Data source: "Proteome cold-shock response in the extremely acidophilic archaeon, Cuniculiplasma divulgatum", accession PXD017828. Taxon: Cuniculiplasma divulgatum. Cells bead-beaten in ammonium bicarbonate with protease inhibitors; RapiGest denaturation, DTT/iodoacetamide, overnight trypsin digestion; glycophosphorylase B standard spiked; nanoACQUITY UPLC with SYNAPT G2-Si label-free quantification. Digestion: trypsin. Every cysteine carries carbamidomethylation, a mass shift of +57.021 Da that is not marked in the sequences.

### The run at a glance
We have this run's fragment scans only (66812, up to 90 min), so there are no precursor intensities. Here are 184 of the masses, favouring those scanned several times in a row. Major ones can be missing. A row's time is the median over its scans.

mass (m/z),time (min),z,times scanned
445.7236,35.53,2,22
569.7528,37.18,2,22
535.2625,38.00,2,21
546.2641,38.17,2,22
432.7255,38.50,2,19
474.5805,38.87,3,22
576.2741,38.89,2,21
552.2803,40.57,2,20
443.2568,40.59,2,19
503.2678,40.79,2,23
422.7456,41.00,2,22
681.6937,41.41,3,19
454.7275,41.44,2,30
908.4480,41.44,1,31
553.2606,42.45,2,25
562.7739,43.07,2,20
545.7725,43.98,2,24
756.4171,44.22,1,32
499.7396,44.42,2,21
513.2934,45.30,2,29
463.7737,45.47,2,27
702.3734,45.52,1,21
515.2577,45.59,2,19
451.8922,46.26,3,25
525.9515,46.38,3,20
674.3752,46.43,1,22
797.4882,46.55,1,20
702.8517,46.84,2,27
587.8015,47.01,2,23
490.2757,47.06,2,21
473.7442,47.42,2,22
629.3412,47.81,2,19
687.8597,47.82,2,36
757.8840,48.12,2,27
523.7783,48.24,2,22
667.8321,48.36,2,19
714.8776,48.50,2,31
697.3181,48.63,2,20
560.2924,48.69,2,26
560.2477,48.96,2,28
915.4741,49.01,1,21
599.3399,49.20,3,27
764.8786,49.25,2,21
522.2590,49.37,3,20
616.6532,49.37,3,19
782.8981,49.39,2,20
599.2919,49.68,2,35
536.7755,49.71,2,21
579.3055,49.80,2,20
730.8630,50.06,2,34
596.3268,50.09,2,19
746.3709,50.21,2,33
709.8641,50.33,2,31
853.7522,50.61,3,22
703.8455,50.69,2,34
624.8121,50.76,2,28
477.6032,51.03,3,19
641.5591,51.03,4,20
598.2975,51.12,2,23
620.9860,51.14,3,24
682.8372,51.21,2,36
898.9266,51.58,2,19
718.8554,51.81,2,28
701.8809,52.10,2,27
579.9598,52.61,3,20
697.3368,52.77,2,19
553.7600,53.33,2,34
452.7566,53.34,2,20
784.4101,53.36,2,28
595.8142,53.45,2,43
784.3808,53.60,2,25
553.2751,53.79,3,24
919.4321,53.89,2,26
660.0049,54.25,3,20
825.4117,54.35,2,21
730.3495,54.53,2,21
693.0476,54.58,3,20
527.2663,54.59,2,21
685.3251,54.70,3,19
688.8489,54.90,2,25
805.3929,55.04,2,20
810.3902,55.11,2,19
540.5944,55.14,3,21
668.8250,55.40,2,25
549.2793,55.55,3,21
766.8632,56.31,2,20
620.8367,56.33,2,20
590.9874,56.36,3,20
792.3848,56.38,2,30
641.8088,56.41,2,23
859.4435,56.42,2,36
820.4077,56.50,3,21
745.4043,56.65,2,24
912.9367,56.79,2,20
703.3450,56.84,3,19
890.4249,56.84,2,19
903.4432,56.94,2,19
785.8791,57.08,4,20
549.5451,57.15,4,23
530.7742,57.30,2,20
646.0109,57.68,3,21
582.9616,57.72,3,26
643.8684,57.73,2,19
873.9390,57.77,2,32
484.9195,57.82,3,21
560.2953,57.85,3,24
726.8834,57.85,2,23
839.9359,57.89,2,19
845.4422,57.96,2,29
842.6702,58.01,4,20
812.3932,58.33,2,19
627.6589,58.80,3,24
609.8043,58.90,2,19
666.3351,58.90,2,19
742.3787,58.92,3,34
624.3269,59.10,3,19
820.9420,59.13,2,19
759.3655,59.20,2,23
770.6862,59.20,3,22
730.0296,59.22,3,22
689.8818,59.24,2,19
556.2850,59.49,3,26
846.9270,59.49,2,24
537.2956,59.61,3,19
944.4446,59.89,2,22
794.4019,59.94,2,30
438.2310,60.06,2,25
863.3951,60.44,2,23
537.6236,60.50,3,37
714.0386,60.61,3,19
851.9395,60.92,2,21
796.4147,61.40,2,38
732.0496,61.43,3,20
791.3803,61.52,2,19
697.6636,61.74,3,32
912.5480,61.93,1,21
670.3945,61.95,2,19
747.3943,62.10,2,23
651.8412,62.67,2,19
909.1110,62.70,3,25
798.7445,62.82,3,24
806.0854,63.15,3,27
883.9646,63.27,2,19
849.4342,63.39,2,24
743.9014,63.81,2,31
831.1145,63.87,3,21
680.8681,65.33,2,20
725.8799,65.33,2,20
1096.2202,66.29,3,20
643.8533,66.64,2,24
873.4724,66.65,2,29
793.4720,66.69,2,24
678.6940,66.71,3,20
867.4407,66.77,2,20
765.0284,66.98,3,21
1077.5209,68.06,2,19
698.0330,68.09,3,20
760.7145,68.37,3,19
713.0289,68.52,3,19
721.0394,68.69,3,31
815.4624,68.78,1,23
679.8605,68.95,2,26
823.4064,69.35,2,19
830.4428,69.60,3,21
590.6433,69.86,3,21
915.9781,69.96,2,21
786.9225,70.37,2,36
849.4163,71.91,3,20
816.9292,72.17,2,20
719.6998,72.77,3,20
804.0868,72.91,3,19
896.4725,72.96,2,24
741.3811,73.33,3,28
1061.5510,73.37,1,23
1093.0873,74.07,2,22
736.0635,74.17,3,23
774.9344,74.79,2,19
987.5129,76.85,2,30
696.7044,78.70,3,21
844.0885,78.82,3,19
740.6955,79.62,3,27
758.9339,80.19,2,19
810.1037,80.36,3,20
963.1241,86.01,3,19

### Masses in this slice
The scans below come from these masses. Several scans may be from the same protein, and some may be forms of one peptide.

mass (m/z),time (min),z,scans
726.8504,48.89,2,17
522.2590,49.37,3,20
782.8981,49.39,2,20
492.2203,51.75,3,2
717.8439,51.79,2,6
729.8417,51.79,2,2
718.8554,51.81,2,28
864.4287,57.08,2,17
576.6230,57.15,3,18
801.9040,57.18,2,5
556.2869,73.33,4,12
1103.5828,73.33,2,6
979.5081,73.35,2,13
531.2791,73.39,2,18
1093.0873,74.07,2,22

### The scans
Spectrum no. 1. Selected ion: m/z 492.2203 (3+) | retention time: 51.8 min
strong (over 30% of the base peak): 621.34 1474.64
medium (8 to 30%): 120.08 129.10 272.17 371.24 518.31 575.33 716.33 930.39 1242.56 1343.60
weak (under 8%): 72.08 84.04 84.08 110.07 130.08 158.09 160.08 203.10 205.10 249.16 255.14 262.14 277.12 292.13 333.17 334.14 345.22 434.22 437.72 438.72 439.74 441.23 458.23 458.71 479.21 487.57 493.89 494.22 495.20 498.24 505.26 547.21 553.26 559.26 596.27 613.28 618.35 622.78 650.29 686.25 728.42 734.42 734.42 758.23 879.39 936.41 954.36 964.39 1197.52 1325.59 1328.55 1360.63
Top candidate: MTTAAEDVLATADK with a potassium ion in place of a proton (+37.956 Da) (unlocalised) 90%
Identified fragments:
130.08,y1-NH3
158.09,y3-H2O^2
205.10,a2
262.14,y2
333.17,y3
334.14,b3
434.22,y4
505.26,y5
613.28,y12-NH3^2
618.35,y6
758.23,b7
1242.56,y12
1325.59,y13-H2O
1328.55,b13
1343.60,y13
1474.64,precursor

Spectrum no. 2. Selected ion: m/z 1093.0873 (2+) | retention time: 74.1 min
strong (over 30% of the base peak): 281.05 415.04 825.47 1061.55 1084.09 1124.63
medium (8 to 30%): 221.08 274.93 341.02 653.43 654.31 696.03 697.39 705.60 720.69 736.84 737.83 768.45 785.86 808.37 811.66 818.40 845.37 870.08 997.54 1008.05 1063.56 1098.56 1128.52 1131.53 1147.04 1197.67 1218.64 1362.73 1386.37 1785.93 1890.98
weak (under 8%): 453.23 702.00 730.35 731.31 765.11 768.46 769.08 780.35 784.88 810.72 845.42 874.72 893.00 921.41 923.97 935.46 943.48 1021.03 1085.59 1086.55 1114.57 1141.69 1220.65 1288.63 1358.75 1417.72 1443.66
Top candidate: IILELAN[+0.9840]GPTTPEADEILFK 30%
Identified fragments:
653.43,b6
768.45,b7
825.47,b8
1061.55,y9
1084.09,precursor-H2O^2
1124.63,b11
1417.72,y13

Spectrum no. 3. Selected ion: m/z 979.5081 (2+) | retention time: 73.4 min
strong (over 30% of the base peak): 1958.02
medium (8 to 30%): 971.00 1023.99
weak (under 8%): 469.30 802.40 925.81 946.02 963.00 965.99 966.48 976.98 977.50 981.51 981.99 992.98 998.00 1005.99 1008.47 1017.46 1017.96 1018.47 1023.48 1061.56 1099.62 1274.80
Top candidate: LELANGPTTPEADEILFK 60%
Identified fragments:
971.00,precursor-NH3^2
977.50,b10-NH3
1061.56,y9
1958.02,precursor

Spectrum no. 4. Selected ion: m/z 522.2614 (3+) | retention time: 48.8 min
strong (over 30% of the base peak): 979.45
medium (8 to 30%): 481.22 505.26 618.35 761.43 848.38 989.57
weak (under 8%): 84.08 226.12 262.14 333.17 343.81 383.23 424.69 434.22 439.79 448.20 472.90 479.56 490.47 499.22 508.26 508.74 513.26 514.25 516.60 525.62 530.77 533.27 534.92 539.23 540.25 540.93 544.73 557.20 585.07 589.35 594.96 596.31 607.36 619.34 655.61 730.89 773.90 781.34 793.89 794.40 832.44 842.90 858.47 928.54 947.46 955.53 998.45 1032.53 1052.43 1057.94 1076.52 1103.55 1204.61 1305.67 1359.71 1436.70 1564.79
Relative to scan 1, this peptide measures about 90.12 Da heavier. The peaks in common include that scan's y2, y3, y4, y5 and y6.
Top candidate: KMTTAAEDVLATADK 90%
Identified fragments:
262.14,y2
333.17,y3
424.69,b8^2
434.22,y4
505.26,y5
508.26,y10-NH3^2
516.60,precursor-NH3^3
530.77,b10^2
533.27,b5
618.35,y6
832.44,y8
848.38,b8
947.46,b9
1032.53,y10
1103.55,y11
1204.61,y12
1305.67,y13
1436.70,y14
1564.79,precursor

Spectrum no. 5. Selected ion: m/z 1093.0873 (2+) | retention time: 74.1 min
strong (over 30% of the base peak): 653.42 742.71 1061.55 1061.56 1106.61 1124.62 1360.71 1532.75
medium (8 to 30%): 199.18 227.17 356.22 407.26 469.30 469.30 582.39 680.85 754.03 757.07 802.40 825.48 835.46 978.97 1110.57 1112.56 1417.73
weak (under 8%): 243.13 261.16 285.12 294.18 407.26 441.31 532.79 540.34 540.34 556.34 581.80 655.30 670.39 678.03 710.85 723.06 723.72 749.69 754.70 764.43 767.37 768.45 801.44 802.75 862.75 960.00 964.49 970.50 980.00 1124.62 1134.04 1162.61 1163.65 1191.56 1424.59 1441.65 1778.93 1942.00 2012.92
Top candidate: IILELAN[+0.9840]GPTTPEADEILFK 99%
Identified fragments:
199.18,a2
227.17,b2
294.18,y2
356.22,internal-ILE
407.26,y3
441.31,a4
469.30,b4
581.80,y10^2
582.39,b5
653.42,b6
680.85,y12^2
764.43,y6
768.45,b7
802.40,y15^2
825.48,b8
835.46,y7
964.49,y8
980.00,y18^2
1061.55,y9
1106.61,b11-H2O
1124.62,b11
1162.61,y10
1360.71,y12
1417.73,y13
1532.75,y14
1778.93,b17
1942.00,y18-NH3

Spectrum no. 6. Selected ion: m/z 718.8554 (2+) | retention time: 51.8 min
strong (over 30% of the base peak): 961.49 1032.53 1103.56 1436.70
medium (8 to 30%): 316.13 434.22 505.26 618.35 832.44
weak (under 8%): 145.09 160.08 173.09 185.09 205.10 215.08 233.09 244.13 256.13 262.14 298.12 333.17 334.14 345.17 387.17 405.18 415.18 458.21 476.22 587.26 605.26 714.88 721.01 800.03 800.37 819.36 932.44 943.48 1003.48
Relative to scan 1, this peptide measures about 37.94 Da lighter. Shared peaks include that scan's b3, y2, y3, y4, y5 and y6.
Top candidate: MTTAAEDVLATADK 90%
Identified fragments:
205.10,a2
215.08,b2-H2O
233.09,b2
244.13,y2-H2O
262.14,y2
316.13,b3-H2O
333.17,y3
334.14,b3
387.17,b4-H2O
405.18,b4
415.18,internal-AEDV
434.22,y4
458.21,b5-H2O
476.22,b5
505.26,y5
605.26,b6
618.35,y6
819.36,b8
832.44,y8
932.44,b9
943.48,y9-H2O
961.49,y9
1003.48,b10
1032.53,y10
1103.56,y11
1436.70,precursor

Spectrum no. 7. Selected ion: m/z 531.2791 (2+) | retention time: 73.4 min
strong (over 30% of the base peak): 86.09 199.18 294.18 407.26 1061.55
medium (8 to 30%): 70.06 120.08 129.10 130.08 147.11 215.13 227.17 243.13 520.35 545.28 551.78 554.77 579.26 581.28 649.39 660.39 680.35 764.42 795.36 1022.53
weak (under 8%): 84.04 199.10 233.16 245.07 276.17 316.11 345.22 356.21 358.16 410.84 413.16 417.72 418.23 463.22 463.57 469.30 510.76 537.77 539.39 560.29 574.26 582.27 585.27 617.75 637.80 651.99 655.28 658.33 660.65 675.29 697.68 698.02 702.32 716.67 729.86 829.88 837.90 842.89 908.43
Against scan 5, this peptide measures about 1123.62 Da lighter. Shared peaks include that scan's y2, y3 and y6.
Top candidate: PEADEILFK 99%
Identified fragments:
147.11,y1
199.10,a2
276.17,y2-H2O
294.18,y2
316.11,internal-EAD
356.21,internal-EIL
358.16,internal-DEI
407.26,y3
413.16,b4
418.23,y7^2
520.35,y4
649.39,y5
655.28,b6
764.42,y6
1061.55,precursor

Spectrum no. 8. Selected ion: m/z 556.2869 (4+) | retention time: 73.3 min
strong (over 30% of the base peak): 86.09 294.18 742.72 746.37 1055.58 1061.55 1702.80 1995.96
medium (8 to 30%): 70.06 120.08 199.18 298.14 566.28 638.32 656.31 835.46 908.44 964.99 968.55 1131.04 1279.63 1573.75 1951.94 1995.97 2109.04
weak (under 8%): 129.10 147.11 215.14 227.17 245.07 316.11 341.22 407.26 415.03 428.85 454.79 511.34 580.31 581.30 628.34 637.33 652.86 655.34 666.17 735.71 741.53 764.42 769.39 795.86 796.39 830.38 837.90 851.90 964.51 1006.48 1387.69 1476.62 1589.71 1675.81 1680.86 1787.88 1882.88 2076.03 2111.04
Compared with scan 5, this peptide measures about 36.96 Da heavier. Shared peaks include that scan's b2, y2, y3, y6, y7, y8 and y9.
Top candidate: IILELANGPTTPEADEILFK, carrying a calcium ion in place of two protons (+37.947 Da) at an undetermined site 90%
Identified fragments:
147.11,y1
199.18,a2
227.17,b2
294.18,y2
407.26,y3
764.42,y6
835.46,y7
964.51,y8
1061.55,y9
1387.69,b13
1573.75,b15
1702.80,b16
1882.88,y17
1995.96,y18
2076.03,b19
2109.04,y19

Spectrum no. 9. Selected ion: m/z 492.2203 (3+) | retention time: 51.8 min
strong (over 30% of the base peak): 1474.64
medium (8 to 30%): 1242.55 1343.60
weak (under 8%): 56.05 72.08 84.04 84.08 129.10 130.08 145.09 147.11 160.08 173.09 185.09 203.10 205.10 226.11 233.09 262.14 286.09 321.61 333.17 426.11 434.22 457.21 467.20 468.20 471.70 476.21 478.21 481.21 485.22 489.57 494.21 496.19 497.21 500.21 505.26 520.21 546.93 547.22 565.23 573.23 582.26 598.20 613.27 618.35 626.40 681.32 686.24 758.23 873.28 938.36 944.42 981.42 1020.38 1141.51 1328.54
Same precursor as scan 1 and at about the same time. Shared peaks include that scan's b13, y2, y3, y4, y5, y6, y12 and y13.
Top candidate: MTTAAEDVLATADK with a potassium ion in place of a proton (+37.956 Da) (unlocalised) 90%
Identified fragments:
130.08,y1-NH3
147.11,y1
205.10,a2
233.09,b2
262.14,y2
333.17,y3
434.22,y4
476.21,b5
500.21,y9^2
505.26,y5
613.27,y12-NH3^2
618.35,y6
758.23,b7
981.42,y9-H2O
1141.51,y11
1242.55,y12
1328.54,b13
1343.60,y13
1474.64,precursor

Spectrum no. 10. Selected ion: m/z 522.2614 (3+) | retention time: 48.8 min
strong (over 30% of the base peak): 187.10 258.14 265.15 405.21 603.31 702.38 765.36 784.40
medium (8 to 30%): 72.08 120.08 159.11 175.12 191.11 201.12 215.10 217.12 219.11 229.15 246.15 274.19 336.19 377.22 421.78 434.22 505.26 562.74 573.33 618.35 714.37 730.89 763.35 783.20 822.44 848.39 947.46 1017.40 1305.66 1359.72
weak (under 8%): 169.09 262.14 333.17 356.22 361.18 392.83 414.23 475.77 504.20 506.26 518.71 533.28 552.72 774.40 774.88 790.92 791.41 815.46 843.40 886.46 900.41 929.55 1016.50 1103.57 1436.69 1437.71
The same precursor as scan 4 and at about the same time. The peaks in common include scan 4's y2, y3, y4, y5, y6, y11, y13 and y14.
Top candidate: KMTTAAEDVLATADK 90%
Identified fragments:
262.14,y2
333.17,y3
361.18,b3
434.22,y4
505.26,y5
533.28,b5
618.35,y6
848.39,b8
947.46,b9
1103.57,y11
1305.66,y13
1436.69,y14

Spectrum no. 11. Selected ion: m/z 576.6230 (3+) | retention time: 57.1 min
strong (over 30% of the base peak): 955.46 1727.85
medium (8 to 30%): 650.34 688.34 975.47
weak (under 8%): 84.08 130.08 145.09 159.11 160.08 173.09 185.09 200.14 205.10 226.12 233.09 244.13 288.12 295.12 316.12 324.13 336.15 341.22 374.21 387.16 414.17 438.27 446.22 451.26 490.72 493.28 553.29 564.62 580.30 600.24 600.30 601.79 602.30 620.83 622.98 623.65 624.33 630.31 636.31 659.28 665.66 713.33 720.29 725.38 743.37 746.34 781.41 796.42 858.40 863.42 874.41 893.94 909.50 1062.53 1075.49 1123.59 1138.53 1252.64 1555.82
Compared with scan 6, the neutral mass is about 291.15 Da heavier. Shared peaks include that scan's b2. Moved by the same mass: that scan's y2 to 553.29 (y4 here), y3 to 624.33 (y5 here), y4 to 725.38 (y6 here), y5 to 796.42 (y7 here), y6 to 909.50 (y8 here).
Top candidate: MTTAAEDVLATADKYK 90%
Identified fragments:
205.10,a2
233.09,b2
438.27,y3
553.29,y4
624.33,y5
720.29,b7
725.38,y6
796.42,y7
909.50,y8
1123.59,y10
1252.64,y11
1727.85,precursor

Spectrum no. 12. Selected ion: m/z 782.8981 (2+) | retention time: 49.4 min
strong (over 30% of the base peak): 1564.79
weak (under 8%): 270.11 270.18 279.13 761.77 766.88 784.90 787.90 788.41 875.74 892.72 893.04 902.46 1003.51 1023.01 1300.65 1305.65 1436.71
Top candidate: KMTTAAEDVLATADK 60%
Identified fragments:
1305.65,y13
1436.71,y14
1564.79,precursor

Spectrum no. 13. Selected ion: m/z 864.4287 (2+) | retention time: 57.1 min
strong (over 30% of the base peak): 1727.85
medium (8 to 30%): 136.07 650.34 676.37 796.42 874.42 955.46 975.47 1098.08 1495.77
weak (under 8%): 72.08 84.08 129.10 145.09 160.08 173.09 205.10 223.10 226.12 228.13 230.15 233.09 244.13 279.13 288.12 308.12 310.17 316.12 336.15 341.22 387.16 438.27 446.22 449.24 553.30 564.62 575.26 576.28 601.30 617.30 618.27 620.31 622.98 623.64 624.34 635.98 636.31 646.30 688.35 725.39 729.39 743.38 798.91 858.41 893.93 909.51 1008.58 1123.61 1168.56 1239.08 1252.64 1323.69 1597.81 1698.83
The same neutral mass as scan 11, at another charge and at about the same time. Shared peaks include scan 11's y3, y4, y5, y6, y7, y8, y10 and y11.
Top candidate: MTTAAEDVLATADKYK 99%
Identified fragments:
136.07,Imm-Y
205.10,a2
233.09,b2
310.17,y2
316.12,internal-AED
438.27,y3
553.30,y4
624.34,y5
725.39,y6
796.42,y7
798.91,y15^2
909.51,y8
1008.58,y9
1123.61,y10
1252.64,y11
1323.69,y12
1495.77,y14
1727.85,precursor

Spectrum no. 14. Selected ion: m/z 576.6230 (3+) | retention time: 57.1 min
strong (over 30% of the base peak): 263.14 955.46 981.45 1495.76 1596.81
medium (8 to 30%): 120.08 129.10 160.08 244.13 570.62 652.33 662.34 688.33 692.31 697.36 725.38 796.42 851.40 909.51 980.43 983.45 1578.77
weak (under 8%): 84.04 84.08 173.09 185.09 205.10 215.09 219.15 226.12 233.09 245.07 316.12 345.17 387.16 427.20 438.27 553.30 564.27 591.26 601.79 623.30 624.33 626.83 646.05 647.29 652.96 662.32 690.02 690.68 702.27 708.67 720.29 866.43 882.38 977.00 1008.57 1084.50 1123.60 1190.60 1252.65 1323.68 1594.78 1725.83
The same precursor as scan 11 and at about the same time. The peaks in common include scan 11's y3, y4, y5, y6, y7, y8, y10 and y11.
Top candidate: MTTAAEDVLATADKYK 99%
Identified fragments:
215.09,b2-H2O
233.09,b2
438.27,y3
553.30,y4
570.62,precursor-H2O^3
624.33,y5
626.83,y11^2
662.34,y12^2
720.29,b7
725.38,y6
796.42,y7
909.51,y8
1008.57,y9
1123.60,y10
1252.65,y11
1323.68,y12
1495.76,y14
1596.81,y15

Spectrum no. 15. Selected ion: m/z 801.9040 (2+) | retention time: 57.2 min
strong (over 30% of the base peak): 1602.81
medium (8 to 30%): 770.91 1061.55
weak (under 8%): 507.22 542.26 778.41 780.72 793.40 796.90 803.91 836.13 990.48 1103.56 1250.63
Top candidate: ANGPTTPEADEILFK 60%
Identified fragments:
542.26,b6
793.40,precursor-NH3^2
1061.55,y9
1602.81,precursor

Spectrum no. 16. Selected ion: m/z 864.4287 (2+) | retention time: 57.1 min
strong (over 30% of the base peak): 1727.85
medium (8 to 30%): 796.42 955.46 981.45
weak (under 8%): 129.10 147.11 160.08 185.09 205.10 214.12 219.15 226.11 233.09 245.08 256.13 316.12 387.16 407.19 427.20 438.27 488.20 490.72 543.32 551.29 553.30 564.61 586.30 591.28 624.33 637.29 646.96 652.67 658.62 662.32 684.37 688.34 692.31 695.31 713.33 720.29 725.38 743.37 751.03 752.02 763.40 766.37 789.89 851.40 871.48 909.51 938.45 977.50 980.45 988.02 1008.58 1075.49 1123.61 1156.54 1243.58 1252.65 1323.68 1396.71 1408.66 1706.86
Same precursor as scan 13 and at about the same time. Recurring here: scan 13's y5, y6, y7, y8, y9, y10, y11 and y12.
Top candidate: MTTAAEDVLATADKYK 99%
Identified fragments:
205.10,a2
233.09,b2
438.27,y3
553.30,y4
624.33,y5
720.29,b7
725.38,y6
796.42,y7
909.51,y8
1008.58,y9
1123.61,y10
1252.65,y11
1323.68,y12
1727.85,precursor

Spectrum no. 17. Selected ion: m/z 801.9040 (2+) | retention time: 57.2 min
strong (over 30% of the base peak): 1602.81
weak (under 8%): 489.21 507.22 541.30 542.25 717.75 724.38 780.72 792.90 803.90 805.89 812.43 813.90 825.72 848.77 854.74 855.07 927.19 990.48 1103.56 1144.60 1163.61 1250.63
Top candidate: ANGPTTPEADEILFK 45%
Identified fragments:
542.25,b6
792.90,precursor-H2O^2
1144.60,y10-H2O
1602.81,precursor

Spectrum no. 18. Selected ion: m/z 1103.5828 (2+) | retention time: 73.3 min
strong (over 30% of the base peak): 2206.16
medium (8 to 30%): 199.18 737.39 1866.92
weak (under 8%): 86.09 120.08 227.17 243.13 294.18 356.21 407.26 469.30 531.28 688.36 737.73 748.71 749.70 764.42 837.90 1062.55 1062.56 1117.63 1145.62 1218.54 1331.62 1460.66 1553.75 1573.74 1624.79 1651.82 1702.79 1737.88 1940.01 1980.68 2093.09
Top candidate: IILELANGPTTPEADEILFK plus a sodium ion in place of a proton (+21.982 Da), site not determined 40%
Identified fragments:
199.18,a2
227.17,b2
294.18,y2
407.26,y3
469.30,b4
764.42,y6
1553.75,y14
1624.79,y15
1737.88,y16
1866.92,y17
2093.09,y19
2206.16,precursor

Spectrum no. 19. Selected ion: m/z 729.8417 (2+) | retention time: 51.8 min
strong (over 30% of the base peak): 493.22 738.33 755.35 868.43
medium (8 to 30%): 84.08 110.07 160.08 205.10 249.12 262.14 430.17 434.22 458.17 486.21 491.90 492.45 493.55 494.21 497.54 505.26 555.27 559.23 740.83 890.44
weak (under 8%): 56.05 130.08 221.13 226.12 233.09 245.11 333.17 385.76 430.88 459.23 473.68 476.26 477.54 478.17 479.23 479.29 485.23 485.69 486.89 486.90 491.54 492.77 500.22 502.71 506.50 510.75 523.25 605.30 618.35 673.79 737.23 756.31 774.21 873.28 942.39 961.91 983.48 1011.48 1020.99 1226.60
Top candidate: MTTAAEDVLATADK plus a sodium ion in place of a proton (+21.982 Da), site not determined 40%
Identified fragments:
130.08,y1-NH3
205.10,a2
233.09,b2
245.11,y2-NH3
262.14,y2
333.17,y3
434.22,y4
505.26,y5
618.35,y6
983.48,y9
1226.60,y12

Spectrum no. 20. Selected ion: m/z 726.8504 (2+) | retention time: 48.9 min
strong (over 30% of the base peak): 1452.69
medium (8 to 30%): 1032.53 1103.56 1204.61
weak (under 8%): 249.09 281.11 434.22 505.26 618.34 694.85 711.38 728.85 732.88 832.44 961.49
Compared with scan 6, this peptide measures about 15.99 Da heavier. The peaks in common include scan 6's y4, y5, y6, y8, y9, y10 and y11. Shifted by that mass: that scan's b2 to 249.09.
Top candidate: M[+15.9949]TTAAEDVLATADK 99%
Identified fragments:
249.09,b2
434.22,y4
505.26,y5
618.34,y6
694.85,precursor-CH4SO^2
832.44,y8
961.49,y9
1032.53,y10
1103.56,y11
1204.61,y12
1452.69,precursor

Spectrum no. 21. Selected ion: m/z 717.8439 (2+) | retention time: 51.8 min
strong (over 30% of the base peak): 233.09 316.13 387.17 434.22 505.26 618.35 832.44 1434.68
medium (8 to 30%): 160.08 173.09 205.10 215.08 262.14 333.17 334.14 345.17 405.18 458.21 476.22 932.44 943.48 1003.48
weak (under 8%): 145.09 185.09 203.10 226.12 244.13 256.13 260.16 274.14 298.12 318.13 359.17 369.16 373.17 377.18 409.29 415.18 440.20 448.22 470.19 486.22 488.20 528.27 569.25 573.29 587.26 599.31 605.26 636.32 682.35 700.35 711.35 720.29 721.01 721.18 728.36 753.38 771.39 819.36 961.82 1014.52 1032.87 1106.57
Against scan 20, the neutral mass is about 18.01 Da lighter. The peaks in common include scan 20's y4, y5, y6 and y8. Moved by the same mass: scan 20's y9 to 943.48, y10 to 1014.52.
Top candidate: M[+15.9949]TTAAE[-18.0106]DVLATADK 60%; else M[+15.9949]T[-18.0106]TAAEDVLATADK 15%; else M[+15.9949]TT[-18.0106]AAEDVLATADK 15%
Positional isomers that this scan does not fully resolve.
Identified fragments (first sequence):
244.13,y2-H2O
262.14,y2
333.17,y3
345.17,internal-TTAA
434.22,y4
505.26,y5
618.35,y6
832.44,y8
943.48,y9
1014.52,y10
1434.68,precursor

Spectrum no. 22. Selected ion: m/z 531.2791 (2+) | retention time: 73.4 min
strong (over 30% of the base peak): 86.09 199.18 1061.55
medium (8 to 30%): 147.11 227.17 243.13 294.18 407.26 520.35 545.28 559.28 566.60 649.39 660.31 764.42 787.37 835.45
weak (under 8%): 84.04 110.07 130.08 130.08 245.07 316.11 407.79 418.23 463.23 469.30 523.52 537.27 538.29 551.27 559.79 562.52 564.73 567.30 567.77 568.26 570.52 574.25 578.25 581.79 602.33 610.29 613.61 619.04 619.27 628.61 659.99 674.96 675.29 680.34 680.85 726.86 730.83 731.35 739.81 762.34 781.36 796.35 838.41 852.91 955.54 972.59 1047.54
The same precursor as scan 7 and at about the same time. Shared peaks include scan 7's y1, y2, y3, y4, y5, y6 and y7^2.
Top candidate: PEADEILFK 99%
Identified fragments:
86.09,Imm-L/I
130.08,y1-NH3
147.11,y1
294.18,y2
316.11,internal-EAD
407.26,y3
418.23,y7^2
520.35,y4
649.39,y5
764.42,y6
835.45,y7
1061.55,precursor

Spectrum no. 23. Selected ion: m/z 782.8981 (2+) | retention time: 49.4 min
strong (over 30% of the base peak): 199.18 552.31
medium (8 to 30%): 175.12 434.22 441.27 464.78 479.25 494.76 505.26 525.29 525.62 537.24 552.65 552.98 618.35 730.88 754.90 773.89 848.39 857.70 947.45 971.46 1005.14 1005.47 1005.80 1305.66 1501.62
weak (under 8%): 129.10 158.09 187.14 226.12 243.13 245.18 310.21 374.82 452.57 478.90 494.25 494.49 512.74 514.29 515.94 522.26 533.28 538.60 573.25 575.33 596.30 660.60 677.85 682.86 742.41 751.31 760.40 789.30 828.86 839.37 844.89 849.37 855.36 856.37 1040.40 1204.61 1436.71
Same neutral mass as scan 4, at another charge. Recurring here: that scan's b8, b9, y4, y5, y6, y12, y13 and y14.
Top candidate: KMTTAAEDVLATADK 99%
Identified fragments:
434.22,y4
505.26,y5
522.26,b10-NH3^2
533.28,b5
618.35,y6
848.39,b8
947.45,b9
1204.61,y12
1305.66,y13
1436.71,y14

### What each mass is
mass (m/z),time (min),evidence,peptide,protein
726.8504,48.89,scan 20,M[+15.9949]TTAAEDVLATADK,Glutamate dehydrogenase (A0A1N5V2F4)
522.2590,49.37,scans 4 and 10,KMTTAAEDVLATADK,Glutamate dehydrogenase (A0A1N5V2F4)
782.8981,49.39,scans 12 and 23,KMTTAAEDVLATADK,Glutamate dehydrogenase (A0A1N5V2F4)
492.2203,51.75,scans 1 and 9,"MTTAAEDVLATADK, carrying a potassium ion in place of a proton (+37.956 Da) at an undetermined site",Glutamate dehydrogenase (A0A1N5V2F4)
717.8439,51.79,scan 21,M[+15.9949]TTAAE[-18.0106]DVLATADK (site uncertain),Glutamate dehydrogenase (A0A1N5V2F4)
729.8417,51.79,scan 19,MTTAAEDVLATADK with a sodium ion in place of a proton (+21.982 Da); the site is not settled (only a guess),"Glutamate dehydrogenase (A0A1N5V2F4), if the peptide is right"
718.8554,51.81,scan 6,MTTAAEDVLATADK,Glutamate dehydrogenase (A0A1N5V2F4)
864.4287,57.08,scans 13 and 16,MTTAAEDVLATADKYK,Glutamate dehydrogenase (A0A1N5V2F4)
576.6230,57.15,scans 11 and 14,MTTAAEDVLATADKYK,Glutamate dehydrogenase (A0A1N5V2F4)
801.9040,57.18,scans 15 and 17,ANGPTTPEADEILFK (uncertain),"Glutamate dehydrogenase (A0A1N5V2F4), if the peptide is right"
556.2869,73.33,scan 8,IILELANGPTTPEADEILFK + a calcium ion in place of two protons (+37.947 Da) (site open),Glutamate dehydrogenase (A0A1N5V2F4)
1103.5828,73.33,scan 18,IILELANGPTTPEADEILFK with a sodium ion in place of a proton (+21.982 Da); the site is not settled (only a guess),"Glutamate dehydrogenase (A0A1N5V2F4), if the peptide is right"
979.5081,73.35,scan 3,LELANGPTTPEADEILFK (uncertain),"Glutamate dehydrogenase (A0A1N5V2F4), if the peptide is right"
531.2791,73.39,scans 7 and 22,PEADEILFK,Glutamate dehydrogenase (A0A1N5V2F4)
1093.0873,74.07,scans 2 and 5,IILELAN[+0.9840]GPTTPEADEILFK,Glutamate dehydrogenase (A0A1N5V2F4)

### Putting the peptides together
- Scans 1, 4, 5, 6, 7, 8, 9, 10, 11, 13, 14, 16, 20, 21, 22 and 23: 5 peptides of Glutamate dehydrogenase (CPM_1207, A0A1N5V2F4). These scans cover residues 312-331 and 375-391 of its 416 residues. Scans 2, 3, 12, 15, 17, 18 and 19 may belong here too.